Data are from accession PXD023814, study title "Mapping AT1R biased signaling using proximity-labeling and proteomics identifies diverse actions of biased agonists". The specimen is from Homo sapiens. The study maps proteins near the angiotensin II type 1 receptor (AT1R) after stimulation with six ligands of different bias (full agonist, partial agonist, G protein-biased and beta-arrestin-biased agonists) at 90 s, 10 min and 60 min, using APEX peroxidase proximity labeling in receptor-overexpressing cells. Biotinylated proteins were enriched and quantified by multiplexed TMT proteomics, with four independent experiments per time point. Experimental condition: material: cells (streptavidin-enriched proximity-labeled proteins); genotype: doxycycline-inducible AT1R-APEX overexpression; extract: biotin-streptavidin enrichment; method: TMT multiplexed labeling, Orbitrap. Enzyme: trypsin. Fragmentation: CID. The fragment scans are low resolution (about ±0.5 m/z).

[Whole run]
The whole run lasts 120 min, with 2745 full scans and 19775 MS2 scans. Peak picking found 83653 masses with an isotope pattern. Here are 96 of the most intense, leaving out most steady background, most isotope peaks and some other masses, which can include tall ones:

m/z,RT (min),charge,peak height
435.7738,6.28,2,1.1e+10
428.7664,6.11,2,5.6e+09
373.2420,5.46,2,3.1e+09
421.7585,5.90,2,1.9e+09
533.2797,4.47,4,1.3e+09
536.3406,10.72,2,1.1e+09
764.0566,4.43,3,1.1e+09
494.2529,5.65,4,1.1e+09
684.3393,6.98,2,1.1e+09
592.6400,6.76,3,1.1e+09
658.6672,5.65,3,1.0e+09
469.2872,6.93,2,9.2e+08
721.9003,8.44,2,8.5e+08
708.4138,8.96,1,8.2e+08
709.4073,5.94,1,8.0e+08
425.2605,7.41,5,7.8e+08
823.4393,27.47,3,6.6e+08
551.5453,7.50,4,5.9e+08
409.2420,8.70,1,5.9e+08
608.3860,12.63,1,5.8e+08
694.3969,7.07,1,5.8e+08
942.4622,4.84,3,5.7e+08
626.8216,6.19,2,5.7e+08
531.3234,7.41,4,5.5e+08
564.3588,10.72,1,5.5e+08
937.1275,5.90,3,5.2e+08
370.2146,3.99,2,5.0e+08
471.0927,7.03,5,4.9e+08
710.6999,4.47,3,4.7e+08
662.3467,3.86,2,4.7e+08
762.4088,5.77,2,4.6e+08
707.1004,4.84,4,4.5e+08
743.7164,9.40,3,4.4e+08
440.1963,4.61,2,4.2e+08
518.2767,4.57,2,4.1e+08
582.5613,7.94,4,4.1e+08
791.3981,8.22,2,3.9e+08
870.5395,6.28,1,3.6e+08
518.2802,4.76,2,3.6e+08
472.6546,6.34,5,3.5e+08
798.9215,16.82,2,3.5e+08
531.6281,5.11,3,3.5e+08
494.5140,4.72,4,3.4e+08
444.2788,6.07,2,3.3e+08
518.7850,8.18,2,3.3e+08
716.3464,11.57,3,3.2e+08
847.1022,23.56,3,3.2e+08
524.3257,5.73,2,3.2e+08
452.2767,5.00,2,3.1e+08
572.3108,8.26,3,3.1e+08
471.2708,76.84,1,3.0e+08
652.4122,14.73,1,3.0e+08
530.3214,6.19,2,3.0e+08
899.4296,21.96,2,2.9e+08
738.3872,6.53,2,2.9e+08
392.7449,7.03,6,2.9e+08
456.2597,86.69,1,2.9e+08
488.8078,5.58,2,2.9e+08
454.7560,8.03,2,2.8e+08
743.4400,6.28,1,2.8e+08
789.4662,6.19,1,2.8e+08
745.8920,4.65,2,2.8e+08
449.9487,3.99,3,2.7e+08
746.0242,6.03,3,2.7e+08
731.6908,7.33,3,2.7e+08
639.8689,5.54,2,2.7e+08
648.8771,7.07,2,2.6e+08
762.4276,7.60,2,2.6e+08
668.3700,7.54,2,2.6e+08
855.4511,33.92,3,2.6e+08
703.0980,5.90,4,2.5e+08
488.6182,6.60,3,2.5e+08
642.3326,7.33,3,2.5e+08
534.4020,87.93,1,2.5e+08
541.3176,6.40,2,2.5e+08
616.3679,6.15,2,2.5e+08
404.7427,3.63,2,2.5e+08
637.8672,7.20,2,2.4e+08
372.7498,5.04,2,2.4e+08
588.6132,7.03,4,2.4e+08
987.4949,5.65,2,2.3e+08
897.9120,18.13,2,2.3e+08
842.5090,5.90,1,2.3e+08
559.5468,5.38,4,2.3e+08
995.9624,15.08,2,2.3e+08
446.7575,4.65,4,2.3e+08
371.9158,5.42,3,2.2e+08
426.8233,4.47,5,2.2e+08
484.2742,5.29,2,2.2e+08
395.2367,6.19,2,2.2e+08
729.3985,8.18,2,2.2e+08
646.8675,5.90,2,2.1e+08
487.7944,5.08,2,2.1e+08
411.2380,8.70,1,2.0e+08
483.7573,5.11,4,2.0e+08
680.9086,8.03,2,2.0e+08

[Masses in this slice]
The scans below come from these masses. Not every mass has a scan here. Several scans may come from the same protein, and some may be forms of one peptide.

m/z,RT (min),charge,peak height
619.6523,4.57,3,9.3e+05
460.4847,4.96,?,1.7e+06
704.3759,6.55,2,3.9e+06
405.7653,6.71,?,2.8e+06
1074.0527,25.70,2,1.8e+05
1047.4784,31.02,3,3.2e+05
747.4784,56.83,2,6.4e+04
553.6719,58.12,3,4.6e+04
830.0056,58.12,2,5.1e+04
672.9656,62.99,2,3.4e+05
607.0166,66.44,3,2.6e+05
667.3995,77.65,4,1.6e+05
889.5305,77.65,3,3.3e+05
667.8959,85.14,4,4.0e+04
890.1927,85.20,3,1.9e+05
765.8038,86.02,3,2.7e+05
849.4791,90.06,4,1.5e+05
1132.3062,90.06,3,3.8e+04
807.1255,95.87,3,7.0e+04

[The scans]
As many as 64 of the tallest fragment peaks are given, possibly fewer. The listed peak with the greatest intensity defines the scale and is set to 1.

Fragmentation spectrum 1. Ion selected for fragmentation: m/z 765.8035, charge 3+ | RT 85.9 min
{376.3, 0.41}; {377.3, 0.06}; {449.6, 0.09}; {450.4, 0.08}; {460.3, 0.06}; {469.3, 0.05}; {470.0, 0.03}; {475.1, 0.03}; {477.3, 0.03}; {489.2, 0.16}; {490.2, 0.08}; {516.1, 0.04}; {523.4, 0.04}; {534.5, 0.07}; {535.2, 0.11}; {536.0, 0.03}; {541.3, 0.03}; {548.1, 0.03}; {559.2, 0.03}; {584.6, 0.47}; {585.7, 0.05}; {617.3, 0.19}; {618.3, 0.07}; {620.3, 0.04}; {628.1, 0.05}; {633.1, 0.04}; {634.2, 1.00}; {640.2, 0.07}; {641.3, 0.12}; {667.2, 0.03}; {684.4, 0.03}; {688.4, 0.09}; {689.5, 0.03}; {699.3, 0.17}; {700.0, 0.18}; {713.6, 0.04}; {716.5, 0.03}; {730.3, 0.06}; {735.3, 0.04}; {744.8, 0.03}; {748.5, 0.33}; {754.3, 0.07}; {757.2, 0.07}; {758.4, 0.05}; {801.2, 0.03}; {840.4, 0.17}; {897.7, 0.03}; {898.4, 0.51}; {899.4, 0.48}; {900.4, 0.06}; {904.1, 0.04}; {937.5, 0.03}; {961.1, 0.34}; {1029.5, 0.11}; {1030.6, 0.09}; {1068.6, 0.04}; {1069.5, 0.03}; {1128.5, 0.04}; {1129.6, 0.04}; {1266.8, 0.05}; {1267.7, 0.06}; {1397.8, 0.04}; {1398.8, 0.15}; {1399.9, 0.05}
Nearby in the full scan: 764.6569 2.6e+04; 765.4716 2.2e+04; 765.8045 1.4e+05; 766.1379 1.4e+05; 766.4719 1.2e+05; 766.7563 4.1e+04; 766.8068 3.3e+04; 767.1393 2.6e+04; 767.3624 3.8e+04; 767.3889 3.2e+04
Fragment ions:
376.3,y1
489.2,y2
617.3,y3
688.4,y4
898.4,y6
449.6,y6 2+
1029.5,y7
937.5,b7
1068.6,b8
535.2,b8 2+
584.6,b9 2+
1266.8,b10
634.2,b10 2+
1397.8,b11
699.3,b11 2+
840.4,b14 2+
904.1,b15 2+
377.3,y1 iso1
618.3,y3 iso1
689.5,y4 iso1
Candidates:
* (tmt)-LSPLPSLMVVMPLAQIK(tmt) - 99%
From: BCAS3 microtubule associated cell migration factor (BCAS3, Q9H6U6)

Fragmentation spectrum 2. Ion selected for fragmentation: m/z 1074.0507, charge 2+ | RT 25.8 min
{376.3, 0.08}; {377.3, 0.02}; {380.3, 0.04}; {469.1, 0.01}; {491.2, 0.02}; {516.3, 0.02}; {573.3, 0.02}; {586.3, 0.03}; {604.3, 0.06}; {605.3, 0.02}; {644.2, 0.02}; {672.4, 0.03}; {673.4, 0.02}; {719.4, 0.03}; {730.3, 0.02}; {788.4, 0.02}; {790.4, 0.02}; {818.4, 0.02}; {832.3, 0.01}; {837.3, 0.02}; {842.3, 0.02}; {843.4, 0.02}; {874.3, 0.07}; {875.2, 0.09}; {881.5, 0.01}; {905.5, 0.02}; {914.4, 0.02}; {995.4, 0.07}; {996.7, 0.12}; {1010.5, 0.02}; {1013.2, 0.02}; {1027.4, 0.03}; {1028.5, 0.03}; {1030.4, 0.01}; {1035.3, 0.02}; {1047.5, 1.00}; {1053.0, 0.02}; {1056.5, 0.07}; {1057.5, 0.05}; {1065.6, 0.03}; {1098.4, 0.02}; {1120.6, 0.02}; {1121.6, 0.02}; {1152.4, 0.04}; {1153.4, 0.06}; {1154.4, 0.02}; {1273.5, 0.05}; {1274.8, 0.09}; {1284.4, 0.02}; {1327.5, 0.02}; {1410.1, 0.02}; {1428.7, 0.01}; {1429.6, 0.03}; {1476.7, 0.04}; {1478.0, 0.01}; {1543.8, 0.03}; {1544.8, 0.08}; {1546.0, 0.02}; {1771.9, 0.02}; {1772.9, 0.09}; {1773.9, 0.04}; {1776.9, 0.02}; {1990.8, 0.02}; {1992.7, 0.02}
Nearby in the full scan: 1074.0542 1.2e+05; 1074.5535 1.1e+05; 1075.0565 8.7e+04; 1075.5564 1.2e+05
Fragment ions:
376.3,y1
491.2,y2
604.3,y3
719.4,y4
995.4,y6
1273.5,y8
672.4,b6
874.3,b8
1152.4,b10
1543.8,b13
586.3,y3-H2O
377.3,y1 iso1
605.3,y3 iso1
Candidates:
* (tmt)-AAGSGVSDYDYLDLDK(tmt) - 99%
From: E3 ubiquitin-protein ligase TRIM9 (TRIM9, Q9C026)

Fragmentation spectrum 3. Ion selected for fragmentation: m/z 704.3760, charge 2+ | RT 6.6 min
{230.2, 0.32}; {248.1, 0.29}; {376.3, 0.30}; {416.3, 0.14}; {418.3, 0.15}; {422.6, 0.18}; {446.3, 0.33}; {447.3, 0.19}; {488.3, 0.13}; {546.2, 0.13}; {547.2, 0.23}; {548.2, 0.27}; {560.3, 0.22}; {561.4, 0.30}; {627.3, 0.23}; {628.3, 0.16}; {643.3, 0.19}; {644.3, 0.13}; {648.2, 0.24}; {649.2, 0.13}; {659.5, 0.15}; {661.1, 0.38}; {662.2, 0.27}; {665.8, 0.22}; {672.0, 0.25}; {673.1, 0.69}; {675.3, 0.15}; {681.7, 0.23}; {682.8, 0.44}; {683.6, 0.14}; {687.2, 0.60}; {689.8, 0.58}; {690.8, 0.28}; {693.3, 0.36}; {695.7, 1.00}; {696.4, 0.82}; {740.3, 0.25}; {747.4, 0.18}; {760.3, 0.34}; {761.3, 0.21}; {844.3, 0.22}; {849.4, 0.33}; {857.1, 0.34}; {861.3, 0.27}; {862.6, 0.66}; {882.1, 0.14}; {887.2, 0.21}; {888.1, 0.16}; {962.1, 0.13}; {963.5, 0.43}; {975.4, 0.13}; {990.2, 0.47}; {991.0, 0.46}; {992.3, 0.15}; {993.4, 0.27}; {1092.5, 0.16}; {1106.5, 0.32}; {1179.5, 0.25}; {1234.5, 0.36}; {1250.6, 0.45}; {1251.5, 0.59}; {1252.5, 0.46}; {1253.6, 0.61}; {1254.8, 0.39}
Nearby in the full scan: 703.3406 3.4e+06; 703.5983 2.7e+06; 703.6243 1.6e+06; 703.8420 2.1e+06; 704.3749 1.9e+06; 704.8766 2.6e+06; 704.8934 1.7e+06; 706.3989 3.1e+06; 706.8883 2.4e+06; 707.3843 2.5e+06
Fragment ions:
416.3,y3
547.2,y4
648.2,y5
747.4,y6
546.2,y9 2+
446.3,b2
661.1,b4
760.3,b5
861.3,b6
992.3,b7
643.3,b4-H2O
844.3,b6-NH3
975.4,b7-NH3
418.3,a2
695.7,precursor-H2O 2+
649.2,y5 iso1
761.3,b5 iso1
Candidates:
* (tmt)-SESQVTMLQR - 98%
From: Cationic amino acid transporter 2 (SLC7A2, P52569)

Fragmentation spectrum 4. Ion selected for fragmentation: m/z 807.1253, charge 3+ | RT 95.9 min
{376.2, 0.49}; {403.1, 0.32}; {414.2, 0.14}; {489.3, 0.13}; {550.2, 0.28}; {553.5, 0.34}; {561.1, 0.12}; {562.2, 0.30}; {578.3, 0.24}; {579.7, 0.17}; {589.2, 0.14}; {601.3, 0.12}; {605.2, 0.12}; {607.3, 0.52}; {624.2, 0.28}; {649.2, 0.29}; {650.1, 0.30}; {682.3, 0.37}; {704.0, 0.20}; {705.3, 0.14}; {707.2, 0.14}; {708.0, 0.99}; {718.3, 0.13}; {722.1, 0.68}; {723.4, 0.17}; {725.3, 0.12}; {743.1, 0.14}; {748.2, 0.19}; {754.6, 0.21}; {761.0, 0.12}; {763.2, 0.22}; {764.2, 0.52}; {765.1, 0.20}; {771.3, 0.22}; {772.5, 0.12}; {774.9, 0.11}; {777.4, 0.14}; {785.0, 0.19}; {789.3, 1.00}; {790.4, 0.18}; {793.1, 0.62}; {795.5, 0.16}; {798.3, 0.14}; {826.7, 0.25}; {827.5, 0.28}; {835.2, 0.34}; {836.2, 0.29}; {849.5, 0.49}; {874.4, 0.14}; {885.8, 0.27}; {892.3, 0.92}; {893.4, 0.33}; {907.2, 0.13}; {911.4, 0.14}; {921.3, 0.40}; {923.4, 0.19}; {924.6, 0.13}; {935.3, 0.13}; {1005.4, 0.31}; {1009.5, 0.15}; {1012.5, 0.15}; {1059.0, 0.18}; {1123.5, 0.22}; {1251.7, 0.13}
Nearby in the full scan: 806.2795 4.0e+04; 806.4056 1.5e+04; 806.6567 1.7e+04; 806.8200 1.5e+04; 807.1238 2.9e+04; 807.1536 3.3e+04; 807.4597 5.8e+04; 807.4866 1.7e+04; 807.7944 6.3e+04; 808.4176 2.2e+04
Fragment ions:
403.1,y3
550.2,y4
607.3,y5
722.1,y6
835.2,y7
892.3,y8
1005.4,y9
649.2,y11 2+
414.2,b2
624.2,b4
923.4,b6
1251.7,b9
708.0,b10 2+
764.2,b11 2+
793.1,b12 2+
849.5,b13 2+
907.2,b14 2+
935.3,b15 2+
589.2,y5-H2O
705.3,y12 2+ or y6-NH3
1123.5,b8 or b18 2+
893.4,y8 iso1
Candidates:
* (tmt)-ALPLWLSLQYLGLDGFVER - 99%
From: Pyridoxal-dependent decarboxylase domain-containing protein 1 (PDXDC1, Q6P996) (or a close relative)

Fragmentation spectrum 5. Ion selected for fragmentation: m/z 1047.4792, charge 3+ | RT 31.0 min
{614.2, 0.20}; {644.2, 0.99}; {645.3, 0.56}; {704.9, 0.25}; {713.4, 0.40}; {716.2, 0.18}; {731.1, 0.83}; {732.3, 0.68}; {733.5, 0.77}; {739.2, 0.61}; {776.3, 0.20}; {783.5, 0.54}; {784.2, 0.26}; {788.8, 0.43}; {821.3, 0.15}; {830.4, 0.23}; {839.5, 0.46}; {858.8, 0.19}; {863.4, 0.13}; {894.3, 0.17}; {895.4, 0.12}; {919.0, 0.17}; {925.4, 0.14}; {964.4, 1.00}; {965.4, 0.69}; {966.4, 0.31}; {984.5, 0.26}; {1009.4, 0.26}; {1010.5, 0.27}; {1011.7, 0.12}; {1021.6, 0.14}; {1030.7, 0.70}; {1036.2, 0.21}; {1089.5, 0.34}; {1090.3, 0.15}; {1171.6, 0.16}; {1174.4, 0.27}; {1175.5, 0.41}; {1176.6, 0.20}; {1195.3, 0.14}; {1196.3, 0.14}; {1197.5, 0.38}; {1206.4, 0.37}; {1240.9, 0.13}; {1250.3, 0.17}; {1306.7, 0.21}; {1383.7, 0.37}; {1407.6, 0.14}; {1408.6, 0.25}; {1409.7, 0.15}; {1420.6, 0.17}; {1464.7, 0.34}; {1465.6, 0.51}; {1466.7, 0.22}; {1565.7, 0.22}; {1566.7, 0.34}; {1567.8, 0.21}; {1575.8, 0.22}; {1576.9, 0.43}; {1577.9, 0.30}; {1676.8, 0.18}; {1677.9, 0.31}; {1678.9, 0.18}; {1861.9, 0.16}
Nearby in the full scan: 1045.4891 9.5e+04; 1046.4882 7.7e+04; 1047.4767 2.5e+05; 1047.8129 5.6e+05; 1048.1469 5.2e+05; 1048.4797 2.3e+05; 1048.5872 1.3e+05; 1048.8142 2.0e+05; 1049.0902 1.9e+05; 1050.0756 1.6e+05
Fragment ions:
644.2,y5
731.1,y6
894.3,y7
1009.4,y8
1195.3,y10
1407.6,y12
1464.7,y13
1565.7,y14
783.5,y14 2+
776.3,b5
863.4,b6
964.4,b7
1575.8,b13
788.8,b13 2+
1676.8,b14
895.4,y7 iso1
965.4,b7 iso1
Candidates:
* (tmt)-MSAQESTPIMNGVTGPDGEDYSPWADR - 90%
From: BAR/IMD domain-containing adapter protein 2 (BAIAP2, Q9UQB8)

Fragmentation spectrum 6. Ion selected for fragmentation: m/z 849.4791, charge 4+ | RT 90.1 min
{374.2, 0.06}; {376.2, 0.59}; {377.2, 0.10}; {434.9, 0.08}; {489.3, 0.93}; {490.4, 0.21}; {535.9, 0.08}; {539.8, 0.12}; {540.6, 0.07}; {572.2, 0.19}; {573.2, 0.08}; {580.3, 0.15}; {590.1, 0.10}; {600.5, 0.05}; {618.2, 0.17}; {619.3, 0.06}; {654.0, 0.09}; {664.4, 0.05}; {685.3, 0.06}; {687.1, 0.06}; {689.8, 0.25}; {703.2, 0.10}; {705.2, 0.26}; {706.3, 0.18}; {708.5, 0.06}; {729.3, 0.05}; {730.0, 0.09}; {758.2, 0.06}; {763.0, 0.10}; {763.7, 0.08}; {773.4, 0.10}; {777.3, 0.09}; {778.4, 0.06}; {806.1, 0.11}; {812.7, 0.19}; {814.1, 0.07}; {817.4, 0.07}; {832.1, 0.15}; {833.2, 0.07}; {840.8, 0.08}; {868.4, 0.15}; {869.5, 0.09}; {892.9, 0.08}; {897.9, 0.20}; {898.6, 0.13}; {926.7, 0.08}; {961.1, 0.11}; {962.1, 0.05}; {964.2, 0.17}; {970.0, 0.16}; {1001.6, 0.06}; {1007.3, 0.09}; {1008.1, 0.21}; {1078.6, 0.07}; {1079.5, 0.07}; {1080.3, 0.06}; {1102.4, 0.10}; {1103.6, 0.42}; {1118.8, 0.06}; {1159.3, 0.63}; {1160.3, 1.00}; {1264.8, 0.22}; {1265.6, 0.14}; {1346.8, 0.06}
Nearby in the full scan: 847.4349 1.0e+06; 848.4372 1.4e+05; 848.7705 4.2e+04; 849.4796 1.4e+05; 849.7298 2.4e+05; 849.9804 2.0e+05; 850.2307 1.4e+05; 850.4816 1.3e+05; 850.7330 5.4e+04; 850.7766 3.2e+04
Fragment ions:
376.2,y1
489.3,y2
618.2,y3
705.2,y4
868.4,y5
1078.6,y7
539.8,y7 2+
1118.8,y17 2+
664.4,b4
777.3,b5
654.0,b10 2+
763.0,b12 2+
812.7,b13 2+
961.1,b15 2+
1102.4,b18 2+
1159.3,b19 2+
377.2,y1 iso1
490.4,y2 iso1
619.3,y3 iso1
869.5,y5 iso1
Candidates:
* (tmt)-TVYALPTIAFAFVC(cam)HPSVLPIYSELK(tmt) - 99%
From: Sodium-coupled neutral amino acid symporter 1 (SLC38A1, Q9H2H9)

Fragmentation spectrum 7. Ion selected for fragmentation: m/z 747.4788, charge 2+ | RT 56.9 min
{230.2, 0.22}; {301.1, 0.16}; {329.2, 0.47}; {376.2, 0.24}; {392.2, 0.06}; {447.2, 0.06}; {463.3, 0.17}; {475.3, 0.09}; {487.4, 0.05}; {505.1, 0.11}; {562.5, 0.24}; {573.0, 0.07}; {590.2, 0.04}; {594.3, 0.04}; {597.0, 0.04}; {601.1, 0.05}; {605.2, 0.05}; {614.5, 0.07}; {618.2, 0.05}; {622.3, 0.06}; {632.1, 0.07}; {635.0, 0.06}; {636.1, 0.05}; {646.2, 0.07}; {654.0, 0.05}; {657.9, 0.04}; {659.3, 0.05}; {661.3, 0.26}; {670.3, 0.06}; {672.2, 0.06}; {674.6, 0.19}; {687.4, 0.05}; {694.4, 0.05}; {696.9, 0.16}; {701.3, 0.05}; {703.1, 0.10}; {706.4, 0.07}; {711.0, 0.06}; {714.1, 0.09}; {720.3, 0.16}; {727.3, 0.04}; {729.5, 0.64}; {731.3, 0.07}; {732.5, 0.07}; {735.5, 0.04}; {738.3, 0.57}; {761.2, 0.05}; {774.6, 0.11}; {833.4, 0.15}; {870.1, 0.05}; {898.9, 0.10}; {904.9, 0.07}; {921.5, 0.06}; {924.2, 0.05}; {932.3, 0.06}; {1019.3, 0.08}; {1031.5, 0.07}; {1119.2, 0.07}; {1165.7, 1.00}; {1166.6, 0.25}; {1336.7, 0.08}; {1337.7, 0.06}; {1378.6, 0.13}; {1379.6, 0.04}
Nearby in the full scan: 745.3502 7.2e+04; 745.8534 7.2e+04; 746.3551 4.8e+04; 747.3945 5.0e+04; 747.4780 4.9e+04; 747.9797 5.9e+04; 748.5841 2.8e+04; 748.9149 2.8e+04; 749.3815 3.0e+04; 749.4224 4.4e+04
Fragment ions:
376.2,y1
463.3,y2
562.5,y3
661.3,y4
774.6,y5
921.5,y6
1165.7,y8
329.2,b1
720.3,b4
833.4,b5
1031.5,b7
301.1,a1
738.3,precursor-H2O 2+
1166.6,y8 iso1
Candidates:
* (tmt)-VPFFIVVSK(tmt) - 99%
From: GTP-binding protein 2 (GTPBP2, Q9BX10)

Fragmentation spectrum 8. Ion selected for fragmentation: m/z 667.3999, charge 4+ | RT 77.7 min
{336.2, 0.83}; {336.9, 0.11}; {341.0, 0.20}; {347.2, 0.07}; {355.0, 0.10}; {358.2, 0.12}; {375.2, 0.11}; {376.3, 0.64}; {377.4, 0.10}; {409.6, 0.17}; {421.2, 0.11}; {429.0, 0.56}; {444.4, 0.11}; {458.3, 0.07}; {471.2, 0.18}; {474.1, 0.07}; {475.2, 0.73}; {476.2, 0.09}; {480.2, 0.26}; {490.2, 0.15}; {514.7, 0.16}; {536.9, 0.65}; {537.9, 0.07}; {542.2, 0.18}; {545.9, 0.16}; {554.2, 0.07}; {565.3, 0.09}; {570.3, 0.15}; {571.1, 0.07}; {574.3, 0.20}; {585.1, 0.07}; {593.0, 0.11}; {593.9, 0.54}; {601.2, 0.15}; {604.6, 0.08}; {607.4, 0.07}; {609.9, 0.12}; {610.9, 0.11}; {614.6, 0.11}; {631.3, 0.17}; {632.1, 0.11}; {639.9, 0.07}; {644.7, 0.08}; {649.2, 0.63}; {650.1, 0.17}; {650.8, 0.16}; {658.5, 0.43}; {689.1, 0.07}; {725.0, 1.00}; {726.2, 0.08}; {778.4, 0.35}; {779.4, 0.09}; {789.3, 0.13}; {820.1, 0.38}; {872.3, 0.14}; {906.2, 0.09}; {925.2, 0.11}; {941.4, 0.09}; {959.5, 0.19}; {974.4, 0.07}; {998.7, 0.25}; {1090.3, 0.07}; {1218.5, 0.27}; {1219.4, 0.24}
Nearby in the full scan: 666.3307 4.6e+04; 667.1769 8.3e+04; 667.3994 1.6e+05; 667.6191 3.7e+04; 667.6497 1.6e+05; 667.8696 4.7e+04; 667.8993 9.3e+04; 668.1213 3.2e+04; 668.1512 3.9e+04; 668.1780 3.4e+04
Fragment ions:
376.3,y1
475.2,y2
574.3,y3
336.2,y4 2+
725.0,y11 2+
570.3,b3
959.5,b7
1218.5,b9
658.5,b10 2+
820.1,b13 2+
925.2,b15 2+
998.7,b16 2+
358.2,y1-H2O
458.3,y2-NH3
941.4,b7-H2O
649.2,b10-H2O 2+
542.2,a3
377.4,y1 iso1
476.2,y2 iso1
571.1,b3 iso1
1219.4,b9 iso1
Candidates:
* (tmt)-NILSSQSMQPPIIPLFPVVK(tmt) - 99%
From: Rap guanine nucleotide exchange factor 6 (RAPGEF6, Q8TEU7)

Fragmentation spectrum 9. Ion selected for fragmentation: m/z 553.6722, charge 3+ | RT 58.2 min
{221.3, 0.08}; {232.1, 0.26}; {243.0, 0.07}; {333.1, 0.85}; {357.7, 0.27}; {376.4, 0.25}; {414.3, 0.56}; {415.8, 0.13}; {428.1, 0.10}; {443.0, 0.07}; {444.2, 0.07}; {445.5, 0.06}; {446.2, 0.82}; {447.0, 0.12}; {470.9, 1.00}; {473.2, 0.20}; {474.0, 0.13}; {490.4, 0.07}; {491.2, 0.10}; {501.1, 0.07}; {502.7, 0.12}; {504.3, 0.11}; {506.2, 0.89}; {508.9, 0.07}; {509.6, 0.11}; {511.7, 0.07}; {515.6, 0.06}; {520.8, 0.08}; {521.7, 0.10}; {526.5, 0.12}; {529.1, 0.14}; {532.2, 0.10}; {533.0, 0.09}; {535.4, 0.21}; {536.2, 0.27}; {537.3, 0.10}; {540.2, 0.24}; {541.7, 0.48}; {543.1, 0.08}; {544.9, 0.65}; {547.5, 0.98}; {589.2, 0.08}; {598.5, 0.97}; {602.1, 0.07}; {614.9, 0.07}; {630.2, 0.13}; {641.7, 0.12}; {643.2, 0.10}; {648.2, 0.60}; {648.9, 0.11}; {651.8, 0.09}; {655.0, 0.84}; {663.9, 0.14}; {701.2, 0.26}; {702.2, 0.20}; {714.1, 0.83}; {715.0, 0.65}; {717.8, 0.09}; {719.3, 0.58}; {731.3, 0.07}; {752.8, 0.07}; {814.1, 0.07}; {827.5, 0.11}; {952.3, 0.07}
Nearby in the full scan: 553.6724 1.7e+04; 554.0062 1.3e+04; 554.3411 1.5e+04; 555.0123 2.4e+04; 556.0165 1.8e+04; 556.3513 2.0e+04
Fragment ions:
232.1,y2
333.1,y3
446.2,y4
648.2,y6
719.3,y7
508.9,y10 2+
643.2,b5
827.5,b7
414.3,b7 2+
470.9,b8 2+
506.2,b9 2+
663.9,b12 2+
714.1,b13 2+
535.4,y11-H2O 2+
598.5,b11-H2O 2+
655.0,b12-H2O 2+
Candidates:
* (tmt)-SALAAAILATTLTGR - 99%
From: Centrosomal protein of 89 kDa (CEP89, Q96ST8)

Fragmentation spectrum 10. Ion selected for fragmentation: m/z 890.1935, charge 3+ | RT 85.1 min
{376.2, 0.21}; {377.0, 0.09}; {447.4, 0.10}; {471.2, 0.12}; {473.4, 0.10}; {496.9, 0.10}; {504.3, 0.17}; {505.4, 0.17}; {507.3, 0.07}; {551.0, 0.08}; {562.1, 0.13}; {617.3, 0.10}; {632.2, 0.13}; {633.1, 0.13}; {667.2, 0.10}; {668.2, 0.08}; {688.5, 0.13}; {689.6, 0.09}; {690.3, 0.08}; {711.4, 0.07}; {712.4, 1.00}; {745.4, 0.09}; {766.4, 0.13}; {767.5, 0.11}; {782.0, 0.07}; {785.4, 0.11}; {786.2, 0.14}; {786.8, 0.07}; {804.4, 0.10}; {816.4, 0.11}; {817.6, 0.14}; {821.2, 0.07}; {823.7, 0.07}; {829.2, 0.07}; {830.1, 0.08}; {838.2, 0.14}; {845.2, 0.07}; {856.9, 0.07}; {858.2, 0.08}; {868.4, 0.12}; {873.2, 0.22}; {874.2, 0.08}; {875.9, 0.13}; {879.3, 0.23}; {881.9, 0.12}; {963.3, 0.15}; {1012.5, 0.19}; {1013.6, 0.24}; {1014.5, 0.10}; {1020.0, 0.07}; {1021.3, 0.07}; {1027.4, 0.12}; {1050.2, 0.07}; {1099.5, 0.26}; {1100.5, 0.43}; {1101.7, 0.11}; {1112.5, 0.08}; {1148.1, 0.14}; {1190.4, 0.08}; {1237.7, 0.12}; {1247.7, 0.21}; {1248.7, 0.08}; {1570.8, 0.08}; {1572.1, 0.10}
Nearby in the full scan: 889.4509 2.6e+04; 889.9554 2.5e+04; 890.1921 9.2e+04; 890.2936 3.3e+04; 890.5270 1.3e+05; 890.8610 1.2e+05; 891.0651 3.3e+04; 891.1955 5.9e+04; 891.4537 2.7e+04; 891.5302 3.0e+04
Fragment ions:
376.2,y1
504.3,y2
617.3,y3
688.5,y4
816.4,y5
1012.5,y7
507.3,y7 2+
471.2,b2
766.4,b5
712.4,b11 2+
785.4,b12 2+
829.2,b13 2+
868.4,b14-H2O 2+
1099.5,y8 or y18 2+
Candidates:
* (tmt)-QIPVVGSVLNWFSPVQALQK(tmt) - 99%
From: Pyridoxal-dependent decarboxylase domain-containing protein 1 (PDXDC1, Q6P996)

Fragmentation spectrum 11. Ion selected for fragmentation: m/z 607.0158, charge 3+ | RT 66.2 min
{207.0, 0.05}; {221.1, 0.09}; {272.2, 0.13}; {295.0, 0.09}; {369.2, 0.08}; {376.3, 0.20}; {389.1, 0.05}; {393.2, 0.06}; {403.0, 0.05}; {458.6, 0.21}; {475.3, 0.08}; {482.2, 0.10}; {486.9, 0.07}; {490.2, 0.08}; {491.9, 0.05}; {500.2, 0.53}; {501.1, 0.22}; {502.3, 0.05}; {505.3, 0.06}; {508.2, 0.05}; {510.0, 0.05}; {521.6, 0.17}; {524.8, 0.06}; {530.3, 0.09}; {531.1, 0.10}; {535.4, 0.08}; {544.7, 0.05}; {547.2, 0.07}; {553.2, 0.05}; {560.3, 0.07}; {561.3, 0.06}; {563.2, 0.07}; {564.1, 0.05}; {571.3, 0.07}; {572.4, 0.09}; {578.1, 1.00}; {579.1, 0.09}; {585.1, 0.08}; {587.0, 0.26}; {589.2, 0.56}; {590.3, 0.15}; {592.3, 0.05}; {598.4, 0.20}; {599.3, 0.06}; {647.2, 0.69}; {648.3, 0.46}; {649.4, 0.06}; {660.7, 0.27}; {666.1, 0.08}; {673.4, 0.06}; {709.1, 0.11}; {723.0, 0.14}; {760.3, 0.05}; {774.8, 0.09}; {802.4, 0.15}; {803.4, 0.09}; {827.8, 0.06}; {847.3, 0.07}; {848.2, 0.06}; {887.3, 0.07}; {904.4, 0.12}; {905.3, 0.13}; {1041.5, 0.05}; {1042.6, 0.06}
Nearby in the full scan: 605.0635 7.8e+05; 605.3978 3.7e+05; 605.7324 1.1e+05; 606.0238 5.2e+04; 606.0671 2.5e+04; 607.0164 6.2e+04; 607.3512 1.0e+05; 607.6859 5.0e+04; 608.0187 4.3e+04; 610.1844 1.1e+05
Fragment ions:
272.2,y2
500.2,y4
647.2,y5
760.3,y6
847.3,y7
904.4,y8
802.4,b6
458.6,b7 2+
486.9,b8 2+
530.3,b9 2+
587.0,b10 2+
660.7,b11 2+
709.1,b12 2+
774.8,b13 2+
482.2,y4-H2O
887.3,y8-NH3
578.1,b10-H2O 2+
501.1,y4 iso1
803.4,b6 iso1
Candidates:
* (tmt)-ALSTSLLGSIFPMPR - 99%
From: Cationic amino acid transporter 2 (SLC7A2, P52569)

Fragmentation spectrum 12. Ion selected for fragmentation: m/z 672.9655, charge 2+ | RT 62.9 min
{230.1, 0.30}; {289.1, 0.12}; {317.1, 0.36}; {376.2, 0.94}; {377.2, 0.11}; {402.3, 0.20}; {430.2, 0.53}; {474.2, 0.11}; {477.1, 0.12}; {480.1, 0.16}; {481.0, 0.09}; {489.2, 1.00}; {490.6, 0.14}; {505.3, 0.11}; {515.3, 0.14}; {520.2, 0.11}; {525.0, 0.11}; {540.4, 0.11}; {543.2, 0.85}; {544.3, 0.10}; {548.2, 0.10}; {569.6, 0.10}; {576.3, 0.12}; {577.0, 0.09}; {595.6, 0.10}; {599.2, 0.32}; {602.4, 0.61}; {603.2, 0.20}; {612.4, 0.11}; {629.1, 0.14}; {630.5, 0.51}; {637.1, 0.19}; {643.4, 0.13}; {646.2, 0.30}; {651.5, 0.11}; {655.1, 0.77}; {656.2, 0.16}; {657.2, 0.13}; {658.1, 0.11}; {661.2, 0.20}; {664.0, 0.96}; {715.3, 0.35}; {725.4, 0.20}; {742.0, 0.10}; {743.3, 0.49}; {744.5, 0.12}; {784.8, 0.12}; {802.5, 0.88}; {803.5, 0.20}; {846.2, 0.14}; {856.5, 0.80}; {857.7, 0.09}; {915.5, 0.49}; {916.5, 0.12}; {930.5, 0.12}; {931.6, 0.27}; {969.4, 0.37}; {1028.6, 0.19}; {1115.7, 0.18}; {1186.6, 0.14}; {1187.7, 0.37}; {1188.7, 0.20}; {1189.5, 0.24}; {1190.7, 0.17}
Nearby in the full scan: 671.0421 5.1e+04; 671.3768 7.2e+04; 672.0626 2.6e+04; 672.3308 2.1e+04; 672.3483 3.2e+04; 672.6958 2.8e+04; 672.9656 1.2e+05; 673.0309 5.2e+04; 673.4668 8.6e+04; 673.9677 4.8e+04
Fragment ions:
376.2,y1
489.2,y2
602.4,y3
715.3,y4
802.5,y5
915.5,y6
1028.6,y7
317.1,b1
430.2,b2
543.2,b3
743.3,b5
856.5,b6
725.4,b5-H2O
289.1,a1
402.3,a2
515.3,a3
664.0,precursor-H2O 2+
377.2,y1 iso1
544.3,b3 iso1
603.2,y3 iso1
744.5,b5 iso1
803.5,y5 iso1
916.5,y6 iso1
Candidates:
* (tmt)-SIISLLLK(tmt) - 50%
* (tmt)-SILSLLIK(tmt) - 50%
Leucine and isoleucine cannot be told apart here.
From: Tyrosine-protein phosphatase non-receptor type 9 (PTPN9, P43378) (or a close relative)

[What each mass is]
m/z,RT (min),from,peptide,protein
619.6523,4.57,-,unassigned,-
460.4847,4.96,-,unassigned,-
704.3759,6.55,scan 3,(tmt)-SESQVTMLQR,SLC7A2
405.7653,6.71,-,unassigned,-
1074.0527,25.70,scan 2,(tmt)-AAGSGVSDYDYLDLDK(tmt),TRIM9
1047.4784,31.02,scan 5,(tmt)-MSAQESTPIMNGVTGPDGEDYSPWADR,BAIAP2
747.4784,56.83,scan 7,(tmt)-VPFFIVVSK(tmt),GTPBP2
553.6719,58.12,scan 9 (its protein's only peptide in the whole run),(tmt)-SALAAAILATTLTGR,CEP89 (rests on one peptide)
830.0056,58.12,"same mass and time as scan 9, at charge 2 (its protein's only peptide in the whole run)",(tmt)-SALAAAILATTLTGR,CEP89 (rests on one peptide)
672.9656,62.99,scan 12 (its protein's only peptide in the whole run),(tmt)-SIISLLLK(tmt) (I or L uncertain),PTPN9 (or a close relative) (rests on one peptide)
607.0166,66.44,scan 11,(tmt)-ALSTSLLGSIFPMPR,SLC7A2
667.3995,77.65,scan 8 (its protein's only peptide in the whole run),(tmt)-NILSSQSMQPPIIPLFPVVK(tmt),RAPGEF6 (rests on one peptide)
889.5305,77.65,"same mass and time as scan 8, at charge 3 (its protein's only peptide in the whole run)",(tmt)-NILSSQSMQPPIIPLFPVVK(tmt),RAPGEF6 (rests on one peptide)
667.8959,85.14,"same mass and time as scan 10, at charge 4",(tmt)-QIPVVGSVLNWFSPVQALQK(tmt),PDXDC1
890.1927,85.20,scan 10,(tmt)-QIPVVGSVLNWFSPVQALQK(tmt),PDXDC1
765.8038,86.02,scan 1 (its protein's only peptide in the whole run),(tmt)-LSPLPSLMVVMPLAQIK(tmt),BCAS3 (rests on one peptide)
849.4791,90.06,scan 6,(tmt)-TVYALPTIAFAFVC(cam)HPSVLPIYSELK(tmt),SLC38A1
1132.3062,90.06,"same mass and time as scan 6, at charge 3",(tmt)-TVYALPTIAFAFVC(cam)HPSVLPIYSELK(tmt),SLC38A1
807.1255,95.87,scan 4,(tmt)-ALPLWLSLQYLGLDGFVER,PDXDC1 (or a close relative)

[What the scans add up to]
- Scans 3 and 11: 2 peptides of Cationic amino acid transporter 2 (SLC7A2, P52569). These scans cover residues 348-362 and 462-471 of its 658 residues.
- Scans 4 and 10: 2 peptides of Pyridoxal-dependent decarboxylase domain-containing protein 1 (PDXDC1, Q6P996). These scans cover residues 338-356 and 640-659 of its 788 residues. 1 of the peptides could also come from a close relative.